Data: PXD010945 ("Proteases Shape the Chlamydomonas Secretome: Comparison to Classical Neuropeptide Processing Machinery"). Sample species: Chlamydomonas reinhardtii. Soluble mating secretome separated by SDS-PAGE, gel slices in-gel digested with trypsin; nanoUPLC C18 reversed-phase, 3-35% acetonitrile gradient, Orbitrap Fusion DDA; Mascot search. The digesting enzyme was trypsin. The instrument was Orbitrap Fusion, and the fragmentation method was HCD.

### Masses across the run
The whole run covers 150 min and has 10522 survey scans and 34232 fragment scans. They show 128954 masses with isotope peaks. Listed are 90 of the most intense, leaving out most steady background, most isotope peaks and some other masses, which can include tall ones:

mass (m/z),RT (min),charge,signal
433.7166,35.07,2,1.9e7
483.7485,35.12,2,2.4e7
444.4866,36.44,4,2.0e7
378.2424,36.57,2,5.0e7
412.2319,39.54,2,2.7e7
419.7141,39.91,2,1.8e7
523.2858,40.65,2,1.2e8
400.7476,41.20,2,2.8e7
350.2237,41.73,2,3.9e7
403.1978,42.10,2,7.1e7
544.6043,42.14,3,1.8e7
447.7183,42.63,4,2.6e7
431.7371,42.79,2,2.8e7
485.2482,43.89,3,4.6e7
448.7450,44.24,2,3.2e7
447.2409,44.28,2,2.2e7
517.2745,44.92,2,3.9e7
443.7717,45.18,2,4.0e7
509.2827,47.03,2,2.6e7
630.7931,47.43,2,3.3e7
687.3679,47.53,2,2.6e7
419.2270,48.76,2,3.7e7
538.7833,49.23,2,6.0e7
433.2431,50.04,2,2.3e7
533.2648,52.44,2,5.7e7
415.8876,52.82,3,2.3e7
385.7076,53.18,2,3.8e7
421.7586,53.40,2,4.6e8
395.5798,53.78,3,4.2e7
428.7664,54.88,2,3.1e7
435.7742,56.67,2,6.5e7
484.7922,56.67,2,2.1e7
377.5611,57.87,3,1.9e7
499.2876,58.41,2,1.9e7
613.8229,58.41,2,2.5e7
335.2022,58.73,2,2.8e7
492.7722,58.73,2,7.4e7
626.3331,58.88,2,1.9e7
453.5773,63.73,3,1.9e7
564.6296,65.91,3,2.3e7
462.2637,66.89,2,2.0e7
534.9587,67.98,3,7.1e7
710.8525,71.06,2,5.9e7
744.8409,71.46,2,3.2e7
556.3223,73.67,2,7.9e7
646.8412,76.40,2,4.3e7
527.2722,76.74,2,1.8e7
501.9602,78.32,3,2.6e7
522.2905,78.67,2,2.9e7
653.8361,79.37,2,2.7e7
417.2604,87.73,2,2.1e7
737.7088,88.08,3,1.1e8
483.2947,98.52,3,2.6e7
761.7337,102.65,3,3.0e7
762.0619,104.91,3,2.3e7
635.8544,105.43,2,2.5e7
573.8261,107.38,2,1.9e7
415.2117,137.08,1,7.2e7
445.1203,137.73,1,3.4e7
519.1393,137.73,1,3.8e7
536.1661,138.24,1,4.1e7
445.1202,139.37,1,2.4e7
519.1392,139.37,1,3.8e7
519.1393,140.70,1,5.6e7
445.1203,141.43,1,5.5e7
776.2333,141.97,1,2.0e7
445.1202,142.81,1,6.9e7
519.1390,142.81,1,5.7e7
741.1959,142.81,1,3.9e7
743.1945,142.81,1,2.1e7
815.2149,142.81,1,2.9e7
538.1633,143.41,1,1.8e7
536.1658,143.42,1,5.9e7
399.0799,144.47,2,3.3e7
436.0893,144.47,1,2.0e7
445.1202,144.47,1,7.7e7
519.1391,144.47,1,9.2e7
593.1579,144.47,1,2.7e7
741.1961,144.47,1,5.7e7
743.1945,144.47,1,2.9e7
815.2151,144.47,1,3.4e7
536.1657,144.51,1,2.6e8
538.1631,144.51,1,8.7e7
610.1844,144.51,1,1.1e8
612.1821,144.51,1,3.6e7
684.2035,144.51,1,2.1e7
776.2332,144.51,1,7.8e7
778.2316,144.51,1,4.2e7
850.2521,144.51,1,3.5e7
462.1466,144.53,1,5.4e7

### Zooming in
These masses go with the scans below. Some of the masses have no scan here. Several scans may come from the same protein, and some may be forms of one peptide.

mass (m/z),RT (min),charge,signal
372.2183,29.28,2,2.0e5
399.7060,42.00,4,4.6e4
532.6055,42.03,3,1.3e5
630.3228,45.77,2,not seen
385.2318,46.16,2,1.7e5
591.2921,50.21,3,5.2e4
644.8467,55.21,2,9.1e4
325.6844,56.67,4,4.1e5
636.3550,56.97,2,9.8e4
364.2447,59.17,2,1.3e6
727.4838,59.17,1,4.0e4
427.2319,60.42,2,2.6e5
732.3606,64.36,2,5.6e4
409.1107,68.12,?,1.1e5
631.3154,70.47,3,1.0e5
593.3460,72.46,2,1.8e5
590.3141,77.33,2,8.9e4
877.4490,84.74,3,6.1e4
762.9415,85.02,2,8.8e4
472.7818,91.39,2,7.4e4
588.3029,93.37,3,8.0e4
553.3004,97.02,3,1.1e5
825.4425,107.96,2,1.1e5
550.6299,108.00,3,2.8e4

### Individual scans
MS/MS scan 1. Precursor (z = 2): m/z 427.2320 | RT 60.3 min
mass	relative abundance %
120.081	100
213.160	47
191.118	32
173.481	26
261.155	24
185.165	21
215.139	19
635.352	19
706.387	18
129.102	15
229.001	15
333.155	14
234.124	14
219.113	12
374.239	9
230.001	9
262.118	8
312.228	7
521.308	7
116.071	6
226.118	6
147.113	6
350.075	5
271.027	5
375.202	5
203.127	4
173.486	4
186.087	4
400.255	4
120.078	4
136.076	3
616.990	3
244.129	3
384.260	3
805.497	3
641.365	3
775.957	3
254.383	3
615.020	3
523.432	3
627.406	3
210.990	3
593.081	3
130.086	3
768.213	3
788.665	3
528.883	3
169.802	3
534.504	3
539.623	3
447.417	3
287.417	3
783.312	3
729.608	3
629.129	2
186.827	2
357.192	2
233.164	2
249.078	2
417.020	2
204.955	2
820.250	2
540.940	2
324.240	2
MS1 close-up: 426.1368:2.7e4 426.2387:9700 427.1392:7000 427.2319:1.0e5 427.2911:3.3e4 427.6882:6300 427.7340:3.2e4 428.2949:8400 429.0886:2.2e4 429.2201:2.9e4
Peak identities:
y1 +K: 147.113
y2 +N: 261.155
y3 +I: 374.239
y4 +F: 521.308
y5 +N: 635.352
y6 +A: 706.387
b2 +FA: 219.113
b3 +N: 333.155
y1-H2O: 129.102
y1-NH3: 130.086
y2-NH3: 244.129
a2: 191.118
AN internal: 186.087
NF-CO internal: 234.124
NF internal: 262.118
NFI internal: 375.202
Imm-F: 120.081
Likeliest peptide: FANFINK [0.99]
From: CYTH domain-containing protein (CHLRE_16g662200v5, A0A2K3CTM8)

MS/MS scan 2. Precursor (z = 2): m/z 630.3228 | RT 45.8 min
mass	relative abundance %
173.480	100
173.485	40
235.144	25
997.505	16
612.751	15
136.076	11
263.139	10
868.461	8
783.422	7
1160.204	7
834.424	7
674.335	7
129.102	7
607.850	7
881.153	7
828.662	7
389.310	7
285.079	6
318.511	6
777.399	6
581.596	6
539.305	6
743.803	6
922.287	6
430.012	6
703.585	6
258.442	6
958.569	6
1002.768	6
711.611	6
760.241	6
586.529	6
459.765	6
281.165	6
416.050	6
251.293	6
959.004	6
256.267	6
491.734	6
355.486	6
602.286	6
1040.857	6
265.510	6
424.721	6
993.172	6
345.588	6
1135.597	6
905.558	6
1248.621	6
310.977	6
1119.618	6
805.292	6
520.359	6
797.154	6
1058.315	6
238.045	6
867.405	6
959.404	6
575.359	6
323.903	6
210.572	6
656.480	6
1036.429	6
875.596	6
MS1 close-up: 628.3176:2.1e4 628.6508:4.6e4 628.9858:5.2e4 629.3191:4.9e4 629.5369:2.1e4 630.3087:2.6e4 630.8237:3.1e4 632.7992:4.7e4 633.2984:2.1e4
Peak identities:
y4: 539.305
y7 +TEV: 868.461
y8 +E: 997.505
b2 +YV: 263.139
b7: 834.424
a2: 235.144
Imm-Y: 136.076
Likeliest peptide: YVETEVLNHR [0.90]
From: Uncharacterized protein (CHLRE_06g292700v5, A8JFM9)

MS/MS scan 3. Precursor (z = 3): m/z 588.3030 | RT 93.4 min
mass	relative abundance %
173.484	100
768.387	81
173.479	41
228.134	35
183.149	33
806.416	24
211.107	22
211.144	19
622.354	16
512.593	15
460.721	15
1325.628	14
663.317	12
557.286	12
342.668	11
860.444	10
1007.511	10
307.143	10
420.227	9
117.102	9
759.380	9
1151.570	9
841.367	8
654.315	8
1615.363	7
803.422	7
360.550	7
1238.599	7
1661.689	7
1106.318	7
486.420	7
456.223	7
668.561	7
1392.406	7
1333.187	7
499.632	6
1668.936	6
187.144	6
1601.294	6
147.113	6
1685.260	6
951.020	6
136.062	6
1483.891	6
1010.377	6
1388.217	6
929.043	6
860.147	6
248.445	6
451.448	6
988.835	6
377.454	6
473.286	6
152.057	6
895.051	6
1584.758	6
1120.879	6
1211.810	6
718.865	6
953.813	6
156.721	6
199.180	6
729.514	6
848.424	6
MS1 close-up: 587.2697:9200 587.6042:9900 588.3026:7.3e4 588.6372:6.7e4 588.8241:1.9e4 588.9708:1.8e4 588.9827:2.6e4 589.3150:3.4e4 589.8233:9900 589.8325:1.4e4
Peak identities:
y1 +K: 147.113
y2 +C[Carbamidomethyl]: 307.143
y3 +L: 420.227
y4 +H: 557.286
y6 +FV: 803.422
y7 +G: 860.444
y8 +F: 1007.511
y10 +GS: 1151.570
y11 +S: 1238.599
y12 +S: 1325.628
y12++: 663.317
y14++ +PL: 768.387
y14+++: 512.593
b2 +VQ: 228.134
y12-H2O++: 654.315
y14-H2O++: 759.380
b2-NH3: 211.107
Likeliest peptide: VQPLSSGSFGFVHLC[Carbamidomethyl]K [0.99]
From: Uncharacterized protein (CHLRE_06g292700v5, A8JFM9)

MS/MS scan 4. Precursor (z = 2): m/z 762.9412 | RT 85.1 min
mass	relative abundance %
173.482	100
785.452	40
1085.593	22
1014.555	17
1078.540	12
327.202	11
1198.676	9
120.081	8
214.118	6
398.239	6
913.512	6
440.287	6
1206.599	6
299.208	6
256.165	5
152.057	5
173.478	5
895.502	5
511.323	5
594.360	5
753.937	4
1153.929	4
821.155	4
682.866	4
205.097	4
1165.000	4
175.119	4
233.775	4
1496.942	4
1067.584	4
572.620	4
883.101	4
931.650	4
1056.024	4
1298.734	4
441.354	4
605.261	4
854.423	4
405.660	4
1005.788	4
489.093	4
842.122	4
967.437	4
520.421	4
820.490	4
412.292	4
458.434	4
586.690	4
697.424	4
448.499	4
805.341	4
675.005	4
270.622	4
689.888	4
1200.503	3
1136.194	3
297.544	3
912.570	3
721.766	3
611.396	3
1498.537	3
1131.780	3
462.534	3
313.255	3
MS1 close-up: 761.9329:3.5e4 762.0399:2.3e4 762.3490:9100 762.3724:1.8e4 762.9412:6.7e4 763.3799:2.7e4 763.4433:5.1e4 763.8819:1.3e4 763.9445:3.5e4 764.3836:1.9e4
Peak identities:
y1 +R: 175.119
y7: 785.452
y8 +Q: 913.512
y9 +T: 1014.555
y10 +A: 1085.593
y11 +L: 1198.676
b3 +AAA: 214.118
b4 +L: 327.202
b5 +L: 440.287
b6 +A: 511.323
y8-H2O: 895.502
y10-H2O: 1067.584
b7-H2O: 594.360
a4: 299.208
a5: 412.292
parent-H2O++: 753.937
AAL internal: 256.165
Likeliest peptide: AAALLATQPVTDVVR [0.99]
From: Electron transfer flavoprotein subunit alpha (CHLRE_16g687950v5, A0A2K3CUK9)

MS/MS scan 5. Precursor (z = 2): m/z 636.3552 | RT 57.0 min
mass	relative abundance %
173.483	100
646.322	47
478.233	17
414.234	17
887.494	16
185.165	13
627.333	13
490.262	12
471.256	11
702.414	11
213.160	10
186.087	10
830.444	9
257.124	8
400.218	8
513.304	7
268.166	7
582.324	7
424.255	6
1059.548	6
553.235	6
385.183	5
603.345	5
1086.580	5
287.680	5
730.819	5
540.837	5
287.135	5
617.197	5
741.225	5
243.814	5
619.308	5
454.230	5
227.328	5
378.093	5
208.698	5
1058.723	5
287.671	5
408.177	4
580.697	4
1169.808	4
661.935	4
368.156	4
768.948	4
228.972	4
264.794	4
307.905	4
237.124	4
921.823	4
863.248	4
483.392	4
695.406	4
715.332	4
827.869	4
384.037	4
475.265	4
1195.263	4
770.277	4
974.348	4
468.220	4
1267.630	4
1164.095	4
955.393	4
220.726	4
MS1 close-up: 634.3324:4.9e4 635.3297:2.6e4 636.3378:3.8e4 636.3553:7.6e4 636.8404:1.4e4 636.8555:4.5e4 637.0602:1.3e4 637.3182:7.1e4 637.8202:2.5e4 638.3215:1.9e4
Peak identities:
y4: 478.233
y6 +PA: 646.322
y8 +AI: 830.444
y11 +ASA: 1059.548
b2 +VL: 213.160
b6: 513.304
y4-CH4SO: 414.234
y6-CH4SO: 582.324
y7-CH4SO: 695.406
b5-H2O: 424.255
a2: 185.165
Likeliest peptide: VLASAAIPAPM[Oxidation]SK [0.90]
From: Uncharacterized protein (CHLRE_06g292700v5, A8JFM9)
Apparently also in the isolation window: QGAQGQVLSLDR/2 at m/z 636.34, with b2 186.087, b3 257.124, b4 385.183, y4 490.262, y5 603.345, y6 702.414, y8 887.494

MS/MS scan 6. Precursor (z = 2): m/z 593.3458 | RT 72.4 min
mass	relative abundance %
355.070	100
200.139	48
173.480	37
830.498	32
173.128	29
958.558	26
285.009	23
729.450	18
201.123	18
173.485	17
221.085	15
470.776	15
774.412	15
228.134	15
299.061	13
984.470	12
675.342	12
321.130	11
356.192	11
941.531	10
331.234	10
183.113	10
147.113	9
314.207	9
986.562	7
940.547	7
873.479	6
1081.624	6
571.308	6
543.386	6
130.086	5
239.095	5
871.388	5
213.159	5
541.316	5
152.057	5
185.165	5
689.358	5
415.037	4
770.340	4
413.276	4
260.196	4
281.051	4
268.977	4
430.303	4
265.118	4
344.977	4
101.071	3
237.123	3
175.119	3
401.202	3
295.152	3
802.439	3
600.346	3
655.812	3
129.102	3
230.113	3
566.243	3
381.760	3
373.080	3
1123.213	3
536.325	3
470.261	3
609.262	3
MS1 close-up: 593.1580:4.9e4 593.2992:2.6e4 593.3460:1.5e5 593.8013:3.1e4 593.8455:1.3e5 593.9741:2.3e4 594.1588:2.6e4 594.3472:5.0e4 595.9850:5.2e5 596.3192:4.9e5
Peak identities:
y1 +K: 147.113
y2 +I: 260.196
y3 +A: 331.234
y4 +V: 430.303
y5 +L: 543.386
y7 +GE: 729.450
y8 +T: 830.498
y9 +Q: 958.558
y10++ +L: 536.325
b2 +NL: 228.134
b3 +Q: 356.192
y1-H2O: 129.102
y1-NH3: 130.086
y3-NH3: 314.207
y4-NH3: 413.276
y9-H2O: 940.547
y9-NH3: 941.531
y9-H2O++: 470.776
a2: 200.139
TGEL internal: 401.202
Imm-Q: 101.071
Likeliest peptide: NLQTGELVAIK [0.99]
From: Uncharacterized protein (CHLRE_06g292700v5, A8JFM9)
Apparently also in the isolation window: TVLVVGGDALSR/2 at m/z 593.84, with y1 175.119, b2 201.123, y7 675.342, y8 774.412, y9 873.479, y10 986.562

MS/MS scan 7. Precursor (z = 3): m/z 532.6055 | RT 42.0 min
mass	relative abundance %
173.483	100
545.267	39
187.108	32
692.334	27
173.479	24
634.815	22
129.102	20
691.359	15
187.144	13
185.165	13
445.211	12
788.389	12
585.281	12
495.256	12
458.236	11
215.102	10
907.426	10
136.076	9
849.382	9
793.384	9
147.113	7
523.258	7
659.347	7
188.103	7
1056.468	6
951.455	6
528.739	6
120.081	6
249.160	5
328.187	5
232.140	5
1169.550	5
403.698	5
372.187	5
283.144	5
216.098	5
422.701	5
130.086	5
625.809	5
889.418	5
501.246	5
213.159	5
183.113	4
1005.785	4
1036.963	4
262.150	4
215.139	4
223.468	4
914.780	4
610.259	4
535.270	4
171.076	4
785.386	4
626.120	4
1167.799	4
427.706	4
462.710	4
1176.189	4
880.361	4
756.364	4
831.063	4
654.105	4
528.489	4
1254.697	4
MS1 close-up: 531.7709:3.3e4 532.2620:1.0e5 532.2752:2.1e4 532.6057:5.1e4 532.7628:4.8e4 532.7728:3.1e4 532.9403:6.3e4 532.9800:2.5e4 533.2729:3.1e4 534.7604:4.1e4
Peak identities:
y1 +K: 147.113
y7: 756.364
y10 +DNA: 1056.468
y10++: 528.739
y11 +I: 1169.550
y11++: 585.281
y12++ +V: 634.815
y13++ +I: 691.359
b2 +DV: 215.102
b3 +I: 328.187
y1-H2O: 129.102
y1-NH3: 130.086
y9-NH3++: 462.710
y12-H2O++: 625.809
a2: 187.108
Likeliest peptide: DVIVIDNAHDDGGKK [0.90]
From: Ras-related protein YPTC6 (YPTC6, Q39572)
Apparently also in the isolation window: GVNTFSPEGR/2 at m/z 532.26, with y2 232.140, b4 372.187, y4 458.236, y5 545.267, y6 692.334, y7 793.384, y8 907.426

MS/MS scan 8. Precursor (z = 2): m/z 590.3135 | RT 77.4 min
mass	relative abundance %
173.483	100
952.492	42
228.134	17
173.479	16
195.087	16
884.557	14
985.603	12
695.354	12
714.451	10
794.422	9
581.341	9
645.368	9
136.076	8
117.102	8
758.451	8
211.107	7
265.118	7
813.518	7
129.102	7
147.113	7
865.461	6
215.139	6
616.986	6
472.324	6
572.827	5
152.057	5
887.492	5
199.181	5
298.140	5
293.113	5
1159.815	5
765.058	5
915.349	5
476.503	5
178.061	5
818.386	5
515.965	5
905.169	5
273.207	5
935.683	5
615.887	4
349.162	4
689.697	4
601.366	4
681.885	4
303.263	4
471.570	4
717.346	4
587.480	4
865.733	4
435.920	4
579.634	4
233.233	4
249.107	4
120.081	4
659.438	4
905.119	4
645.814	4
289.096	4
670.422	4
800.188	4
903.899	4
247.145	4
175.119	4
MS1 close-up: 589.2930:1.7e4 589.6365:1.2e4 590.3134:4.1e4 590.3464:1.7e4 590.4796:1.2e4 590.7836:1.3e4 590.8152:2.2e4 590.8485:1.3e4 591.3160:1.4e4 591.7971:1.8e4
Peak identities:
y1 +K: 147.113
y5: 695.354
y6 +V: 794.422
y7 +A: 865.461
y8 +S: 952.492
b2 +VQ: 228.134
y1-H2O: 129.102
b2-NH3: 211.107
b3-NH3: 298.140
Imm-F: 120.081
Likeliest peptide: VQSAVC[Carbamidomethyl]QLFK [0.99]
From: aspartate--tRNA ligase (CHLRE_06g279150v5, A8J1X8)

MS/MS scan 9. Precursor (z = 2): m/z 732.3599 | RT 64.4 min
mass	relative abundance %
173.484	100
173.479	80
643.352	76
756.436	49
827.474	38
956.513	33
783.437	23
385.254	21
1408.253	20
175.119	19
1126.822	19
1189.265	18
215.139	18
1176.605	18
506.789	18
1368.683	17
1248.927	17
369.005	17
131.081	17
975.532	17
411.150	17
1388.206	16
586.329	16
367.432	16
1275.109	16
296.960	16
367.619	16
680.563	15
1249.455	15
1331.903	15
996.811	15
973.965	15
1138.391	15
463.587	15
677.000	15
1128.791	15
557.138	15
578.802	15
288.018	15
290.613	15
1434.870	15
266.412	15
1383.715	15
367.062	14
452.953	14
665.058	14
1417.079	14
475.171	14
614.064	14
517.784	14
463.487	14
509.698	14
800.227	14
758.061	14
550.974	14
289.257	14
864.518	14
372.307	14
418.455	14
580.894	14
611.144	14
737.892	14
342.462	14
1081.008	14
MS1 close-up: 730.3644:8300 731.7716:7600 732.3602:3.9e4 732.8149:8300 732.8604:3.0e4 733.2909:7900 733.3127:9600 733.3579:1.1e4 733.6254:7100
Peak identities:
y1 +R: 175.119
y3 +PL: 385.254
y6 +GGS: 586.329
y7 +G: 643.352
y8 +I: 756.436
y9 +A: 827.474
y10 +E: 956.513
y12 +GY: 1176.605
a2: 131.081
Likeliest peptide: SAEGYEAIGGGSPLR [0.99]
From: Ferrochelatase (CHLRE_07g339750v5, A0A2K3DKI3)

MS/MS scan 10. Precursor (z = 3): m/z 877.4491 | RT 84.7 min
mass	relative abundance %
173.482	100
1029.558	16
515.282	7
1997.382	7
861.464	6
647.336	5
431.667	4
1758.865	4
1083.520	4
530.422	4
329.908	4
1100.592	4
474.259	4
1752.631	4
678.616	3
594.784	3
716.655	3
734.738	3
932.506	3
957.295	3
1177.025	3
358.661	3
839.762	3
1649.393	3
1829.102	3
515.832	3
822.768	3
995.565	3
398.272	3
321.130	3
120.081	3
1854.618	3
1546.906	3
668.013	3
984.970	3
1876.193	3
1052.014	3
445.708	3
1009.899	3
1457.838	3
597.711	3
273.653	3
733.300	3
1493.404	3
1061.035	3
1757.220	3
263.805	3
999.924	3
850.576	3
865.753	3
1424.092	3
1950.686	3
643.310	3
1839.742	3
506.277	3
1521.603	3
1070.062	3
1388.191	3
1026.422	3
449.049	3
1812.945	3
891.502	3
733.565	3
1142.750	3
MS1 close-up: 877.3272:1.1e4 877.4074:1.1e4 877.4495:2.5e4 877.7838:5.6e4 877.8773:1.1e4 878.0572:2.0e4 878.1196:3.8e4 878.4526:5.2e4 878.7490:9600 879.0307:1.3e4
Peak identities:
y7: 647.336
y9 +TL: 861.464
y10 +A: 932.506
y11 +P: 1029.558
y11++: 515.282
y12 +A: 1100.592
y11-H2O++: 506.277
Likeliest peptide: ASTLLYVEHSGDGTVAPATLSAAEAAK [0.60]; or anything else [0.40]
From: Electron transfer flavoprotein subunit alpha (CHLRE_16g687950v5, A0A2K3CUK9), if the peptide is right

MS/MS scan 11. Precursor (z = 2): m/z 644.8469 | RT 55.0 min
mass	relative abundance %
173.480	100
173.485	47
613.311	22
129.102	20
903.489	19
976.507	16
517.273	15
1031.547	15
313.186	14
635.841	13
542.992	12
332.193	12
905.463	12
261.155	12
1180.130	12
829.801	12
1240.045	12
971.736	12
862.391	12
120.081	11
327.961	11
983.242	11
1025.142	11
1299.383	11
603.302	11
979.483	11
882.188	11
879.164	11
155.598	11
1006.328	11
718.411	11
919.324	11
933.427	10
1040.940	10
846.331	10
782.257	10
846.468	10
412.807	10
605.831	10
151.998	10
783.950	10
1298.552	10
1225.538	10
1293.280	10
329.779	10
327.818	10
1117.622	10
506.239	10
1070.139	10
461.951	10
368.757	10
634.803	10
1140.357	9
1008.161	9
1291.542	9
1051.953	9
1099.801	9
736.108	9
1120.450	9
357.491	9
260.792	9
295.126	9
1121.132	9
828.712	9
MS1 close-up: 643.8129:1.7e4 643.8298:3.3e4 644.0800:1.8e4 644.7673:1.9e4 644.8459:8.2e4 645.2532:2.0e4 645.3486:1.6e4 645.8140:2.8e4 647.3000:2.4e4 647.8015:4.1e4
Peak identities:
y3 +GGK: 261.155
y4 +A: 332.193
y10: 846.468
y11 +G: 903.489
y13 +GA: 1031.547
y1-H2O: 129.102
parent-H2O++: 635.841
Likeliest peptide: SGLGAGTSAAALAGGK [0.90]
From: Putative rRNA methyltransferase (CHLRE_12g529500v5, A0A2K3D4Q6)

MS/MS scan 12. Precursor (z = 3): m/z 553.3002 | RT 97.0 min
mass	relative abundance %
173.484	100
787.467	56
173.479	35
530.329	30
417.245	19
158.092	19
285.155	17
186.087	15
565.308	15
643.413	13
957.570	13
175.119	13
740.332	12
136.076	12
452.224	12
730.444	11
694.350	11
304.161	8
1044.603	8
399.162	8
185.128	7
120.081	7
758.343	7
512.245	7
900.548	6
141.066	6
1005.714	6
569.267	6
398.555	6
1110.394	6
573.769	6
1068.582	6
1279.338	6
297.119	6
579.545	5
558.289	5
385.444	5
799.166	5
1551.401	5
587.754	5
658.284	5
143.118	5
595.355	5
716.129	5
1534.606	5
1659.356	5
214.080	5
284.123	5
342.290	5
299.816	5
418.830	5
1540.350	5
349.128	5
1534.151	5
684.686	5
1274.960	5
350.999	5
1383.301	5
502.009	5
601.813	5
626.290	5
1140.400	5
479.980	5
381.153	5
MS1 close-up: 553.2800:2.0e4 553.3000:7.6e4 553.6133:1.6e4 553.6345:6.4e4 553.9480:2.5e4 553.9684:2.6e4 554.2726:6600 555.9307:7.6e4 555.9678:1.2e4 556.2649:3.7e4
Peak identities: none made
Likeliest peptide: no reliable match

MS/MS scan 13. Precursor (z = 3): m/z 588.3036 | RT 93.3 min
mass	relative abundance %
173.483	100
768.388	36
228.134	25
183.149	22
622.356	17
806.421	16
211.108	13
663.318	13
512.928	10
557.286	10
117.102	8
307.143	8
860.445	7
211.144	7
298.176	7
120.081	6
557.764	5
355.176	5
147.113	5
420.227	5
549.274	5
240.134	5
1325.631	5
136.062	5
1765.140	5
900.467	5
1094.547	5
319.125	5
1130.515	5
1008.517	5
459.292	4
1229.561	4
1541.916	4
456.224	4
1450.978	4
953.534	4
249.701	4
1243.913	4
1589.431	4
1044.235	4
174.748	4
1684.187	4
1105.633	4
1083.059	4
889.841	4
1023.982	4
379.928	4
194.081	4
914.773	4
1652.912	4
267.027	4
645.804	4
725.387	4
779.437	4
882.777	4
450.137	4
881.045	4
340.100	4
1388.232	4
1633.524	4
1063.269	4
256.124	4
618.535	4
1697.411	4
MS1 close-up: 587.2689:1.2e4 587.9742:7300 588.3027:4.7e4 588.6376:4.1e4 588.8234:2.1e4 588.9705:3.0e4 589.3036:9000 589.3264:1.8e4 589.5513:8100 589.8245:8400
Same precursor as scan 3 and at about the same time. Shared peaks include that scan's y1, y2, y3, y4, y7, y12, y12++ and y14++.
Peak identities:
y1 +K: 147.113
y2 +C[Carbamidomethyl]: 307.143
y3 +L: 420.227
y4 +H: 557.286
y7 +GFV: 860.445
y9 +SF: 1094.547
y12 +SSG: 1325.631
y12++: 663.318
y14++ +PL: 768.388
b2 +VQ: 228.134
b2-NH3: 211.108
PLS internal: 298.176
SSGS internal: 319.125
Imm-F: 120.081
Likeliest peptide: VQPLSSGSFGFVHLC[Carbamidomethyl]K [0.99]
From: Uncharacterized protein (CHLRE_06g292700v5, A8JFM9)

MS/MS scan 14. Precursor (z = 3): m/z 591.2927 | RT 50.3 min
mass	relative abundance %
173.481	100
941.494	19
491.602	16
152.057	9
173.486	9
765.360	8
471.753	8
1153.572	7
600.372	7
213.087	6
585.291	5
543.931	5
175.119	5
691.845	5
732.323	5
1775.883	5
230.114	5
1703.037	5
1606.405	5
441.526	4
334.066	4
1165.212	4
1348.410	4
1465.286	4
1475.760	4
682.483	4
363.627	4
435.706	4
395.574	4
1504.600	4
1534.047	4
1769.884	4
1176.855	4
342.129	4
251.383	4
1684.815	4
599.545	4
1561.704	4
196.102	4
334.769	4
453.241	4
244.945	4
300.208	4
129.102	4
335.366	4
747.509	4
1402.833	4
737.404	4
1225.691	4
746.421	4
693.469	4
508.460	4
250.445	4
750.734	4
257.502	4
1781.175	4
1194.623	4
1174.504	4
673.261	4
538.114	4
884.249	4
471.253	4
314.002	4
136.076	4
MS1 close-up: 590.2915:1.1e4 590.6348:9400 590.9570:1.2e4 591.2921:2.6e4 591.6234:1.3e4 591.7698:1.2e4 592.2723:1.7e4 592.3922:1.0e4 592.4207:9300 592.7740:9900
Peak identities:
y5: 600.372
y8 +PED: 941.494
y8++: 471.253
y10 +PD: 1153.572
y12++ +TQ: 691.845
y13++ +M[Oxidation]: 765.360
y1-H2O: 129.102
y8++ isotope: 471.753
Likeliest peptide: AAVM[Oxidation]TQPDPEDPLKDK picked at isotope +1 [0.80]; or anything else [0.20]
From: aspartate--tRNA ligase (CHLRE_06g279150v5, A8J1X8), if the peptide is right

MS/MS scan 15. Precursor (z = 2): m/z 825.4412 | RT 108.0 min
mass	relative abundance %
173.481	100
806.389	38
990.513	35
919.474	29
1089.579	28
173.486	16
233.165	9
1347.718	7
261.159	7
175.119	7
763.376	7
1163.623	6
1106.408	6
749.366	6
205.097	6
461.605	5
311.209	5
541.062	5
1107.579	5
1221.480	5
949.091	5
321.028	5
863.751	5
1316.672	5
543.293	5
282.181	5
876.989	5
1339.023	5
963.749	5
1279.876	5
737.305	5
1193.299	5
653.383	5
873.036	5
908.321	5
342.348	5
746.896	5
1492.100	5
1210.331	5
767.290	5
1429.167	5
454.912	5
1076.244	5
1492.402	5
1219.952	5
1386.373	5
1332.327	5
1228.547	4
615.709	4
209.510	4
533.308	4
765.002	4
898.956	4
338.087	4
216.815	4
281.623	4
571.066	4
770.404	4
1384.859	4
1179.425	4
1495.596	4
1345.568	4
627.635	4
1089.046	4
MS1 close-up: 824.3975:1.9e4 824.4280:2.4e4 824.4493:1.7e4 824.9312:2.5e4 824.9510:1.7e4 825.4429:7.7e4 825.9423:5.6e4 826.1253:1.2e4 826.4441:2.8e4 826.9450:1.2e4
Peak identities:
y1 +R: 175.119
y6: 749.366
y7 +G: 806.389
y8 +L: 919.474
y9 +A: 990.513
y10 +V: 1089.579
b2 +FG: 205.097
b6-H2O: 543.293
Likeliest peptide: FGVGSLVALGGFQNQR [0.99]
From: CYTH domain-containing protein (CHLRE_16g662200v5, A0A2K3CTM8)

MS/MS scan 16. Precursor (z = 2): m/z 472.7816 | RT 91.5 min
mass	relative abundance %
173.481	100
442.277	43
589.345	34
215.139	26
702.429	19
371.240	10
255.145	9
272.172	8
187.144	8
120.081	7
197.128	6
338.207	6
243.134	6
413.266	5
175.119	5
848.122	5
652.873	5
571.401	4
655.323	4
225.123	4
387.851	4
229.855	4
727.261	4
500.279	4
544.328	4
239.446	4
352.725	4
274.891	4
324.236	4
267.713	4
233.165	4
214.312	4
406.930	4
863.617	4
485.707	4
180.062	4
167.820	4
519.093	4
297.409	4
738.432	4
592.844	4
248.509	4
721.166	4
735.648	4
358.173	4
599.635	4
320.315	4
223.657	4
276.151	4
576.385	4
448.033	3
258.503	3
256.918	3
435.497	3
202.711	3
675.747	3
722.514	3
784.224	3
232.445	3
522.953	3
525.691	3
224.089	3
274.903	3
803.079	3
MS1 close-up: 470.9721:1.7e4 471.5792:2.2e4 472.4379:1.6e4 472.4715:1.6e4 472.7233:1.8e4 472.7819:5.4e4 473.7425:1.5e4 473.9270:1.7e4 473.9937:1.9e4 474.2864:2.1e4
Peak identities:
y1 +R: 175.119
y2 +P: 272.172
y3 +V: 371.240
y4 +A: 442.277
y5 +F: 589.345
y6 +L: 702.429
b2 +EL: 243.134
y2-NH3: 255.145
b2-H2O: 225.123
b3-H2O: 338.207
a2: 215.139
Imm-F: 120.081
Likeliest peptide: ELLFAVPR [0.99]
From: peptidylprolyl isomerase (CHLRE_16g673953v5, A0A2K3CVS8)

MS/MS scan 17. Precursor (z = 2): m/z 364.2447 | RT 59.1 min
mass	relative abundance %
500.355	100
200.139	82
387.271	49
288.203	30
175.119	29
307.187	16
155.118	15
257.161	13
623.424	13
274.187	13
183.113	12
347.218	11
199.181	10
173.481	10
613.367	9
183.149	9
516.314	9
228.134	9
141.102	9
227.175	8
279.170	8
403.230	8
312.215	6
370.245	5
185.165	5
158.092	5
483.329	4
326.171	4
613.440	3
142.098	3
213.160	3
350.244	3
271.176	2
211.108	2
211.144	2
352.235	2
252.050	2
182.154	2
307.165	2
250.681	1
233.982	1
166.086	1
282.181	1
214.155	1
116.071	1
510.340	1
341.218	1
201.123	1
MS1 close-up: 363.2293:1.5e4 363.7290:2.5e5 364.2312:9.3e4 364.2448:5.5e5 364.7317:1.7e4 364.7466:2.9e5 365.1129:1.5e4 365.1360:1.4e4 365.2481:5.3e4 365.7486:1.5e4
Peak identities:
y1 +R: 175.119
y2 +L: 288.203
y3 +V: 387.271
y4 +L: 500.355
y4++: 250.681
y5 +L: 613.440
b3 +GGL: 228.134
b4 +L: 341.218
y1-NH3: 158.092
y2-NH3: 271.176
y3-NH3: 370.245
y4-NH3: 483.329
a3: 200.139
LV-CO internal: 185.165
LL-CO internal: 199.181
LV internal: 213.160
LL internal: 227.175
Likeliest peptide: GGLLVLR [0.98]
From: Cap-specific mRNA (nucleoside-2'-O-)-methyltransferase 1 (CHLRE_06g308300v5, A0A2K3DRI6)

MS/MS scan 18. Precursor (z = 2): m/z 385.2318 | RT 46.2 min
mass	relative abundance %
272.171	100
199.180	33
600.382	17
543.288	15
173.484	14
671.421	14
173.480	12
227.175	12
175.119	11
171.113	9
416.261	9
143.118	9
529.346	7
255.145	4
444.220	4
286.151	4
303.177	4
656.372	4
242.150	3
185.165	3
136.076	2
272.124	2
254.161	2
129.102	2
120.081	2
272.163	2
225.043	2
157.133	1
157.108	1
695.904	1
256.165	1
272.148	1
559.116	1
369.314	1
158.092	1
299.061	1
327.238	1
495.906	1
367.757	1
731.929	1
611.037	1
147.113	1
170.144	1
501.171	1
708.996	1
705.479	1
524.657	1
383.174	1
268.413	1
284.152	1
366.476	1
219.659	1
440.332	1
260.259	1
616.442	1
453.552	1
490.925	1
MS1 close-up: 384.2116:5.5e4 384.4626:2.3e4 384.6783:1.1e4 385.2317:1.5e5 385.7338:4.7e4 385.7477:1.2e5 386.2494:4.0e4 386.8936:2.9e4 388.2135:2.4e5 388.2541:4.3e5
Peak identities:
y1 +R: 175.119
y2 +P: 272.171
y4 +GD: 444.220
y5 +V: 543.288
y5++: 272.148
y6 +L: 656.372
b2 +LL: 227.175
y1-H2O: 157.108
y1-NH3: 158.092
y2-H2O: 254.161
y2-NH3: 255.145
a2: 199.180
VGD internal: 272.124
Likeliest peptide: LLVGDPR [0.98]
From: Uncharacterized protein (CHLRE_06g292700v5, A8JFM9)

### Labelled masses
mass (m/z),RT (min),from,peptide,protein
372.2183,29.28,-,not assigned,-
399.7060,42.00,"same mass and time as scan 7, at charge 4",DVIVIDNAHDDGGKK,YPTC6
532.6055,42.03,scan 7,DVIVIDNAHDDGGKK,YPTC6
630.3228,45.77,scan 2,YVETEVLNHR,Uncharacterized protein (A8JFM9)
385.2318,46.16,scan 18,LLVGDPR,Uncharacterized protein (A8JFM9)
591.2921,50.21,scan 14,AAVM[Oxidation]TQPDPEDPLKDK picked at isotope +1 (uncertain),"aspartate--tRNA ligase (A8J1X8), if the peptide is right"
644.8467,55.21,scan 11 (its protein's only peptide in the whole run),SGLGAGTSAAALAGGK,Putative rRNA methyltransferase (A0A2K3D4Q6) (rests on one peptide)
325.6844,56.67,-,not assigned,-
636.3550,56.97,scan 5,VLASAAIPAPM[Oxidation]SK,Uncharacterized protein (A8JFM9)
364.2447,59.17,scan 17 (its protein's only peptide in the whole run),GGLLVLR,Cap-specific mRNA (nucleoside-2'-O-)-methyltransferase 1 (A0A2K3DRI6) (rests on one peptide)
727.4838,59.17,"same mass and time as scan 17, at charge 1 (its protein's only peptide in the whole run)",GGLLVLR,Cap-specific mRNA (nucleoside-2'-O-)-methyltransferase 1 (A0A2K3DRI6) (rests on one peptide)
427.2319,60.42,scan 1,FANFINK,CYTH domain-containing protein (A0A2K3CTM8)
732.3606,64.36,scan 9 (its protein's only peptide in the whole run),SAEGYEAIGGGSPLR,Ferrochelatase (A0A2K3DKI3) (rests on one peptide)
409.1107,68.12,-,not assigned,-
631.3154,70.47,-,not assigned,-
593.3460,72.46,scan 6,NLQTGELVAIK,Uncharacterized protein (A8JFM9)
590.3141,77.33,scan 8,VQSAVC[Carbamidomethyl]QLFK,aspartate--tRNA ligase (A8J1X8)
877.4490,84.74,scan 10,ASTLLYVEHSGDGTVAPATLSAAEAAK (uncertain),"Electron transfer flavoprotein subunit alpha (A0A2K3CUK9), if the peptide is right"
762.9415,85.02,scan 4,AAALLATQPVTDVVR,Electron transfer flavoprotein subunit alpha (A0A2K3CUK9)
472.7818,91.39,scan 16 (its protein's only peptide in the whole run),ELLFAVPR,peptidylprolyl isomerase (A0A2K3CVS8) (rests on one peptide)
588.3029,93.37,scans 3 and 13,VQPLSSGSFGFVHLC[Carbamidomethyl]K,Uncharacterized protein (A8JFM9)
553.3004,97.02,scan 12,not assigned,-
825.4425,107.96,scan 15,FGVGSLVALGGFQNQR,CYTH domain-containing protein (A0A2K3CTM8)
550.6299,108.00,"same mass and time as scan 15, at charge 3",FGVGSLVALGGFQNQR,CYTH domain-containing protein (A0A2K3CTM8)

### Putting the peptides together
- Scans 1 and 15: 2 peptides of CYTH domain-containing protein (CHLRE_16g662200v5, A0A2K3CTM8). These scans cover residues 193-208 and 266-272 of its 275 residues.
- Scans 2, 3, 5, 6, 13 and 18: 5 peptides of Uncharacterized protein (CHLRE_06g292700v5, A8JFM9). These scans cover residues 18-44, 55-64, 259-265 and 312-324 of its 372 residues.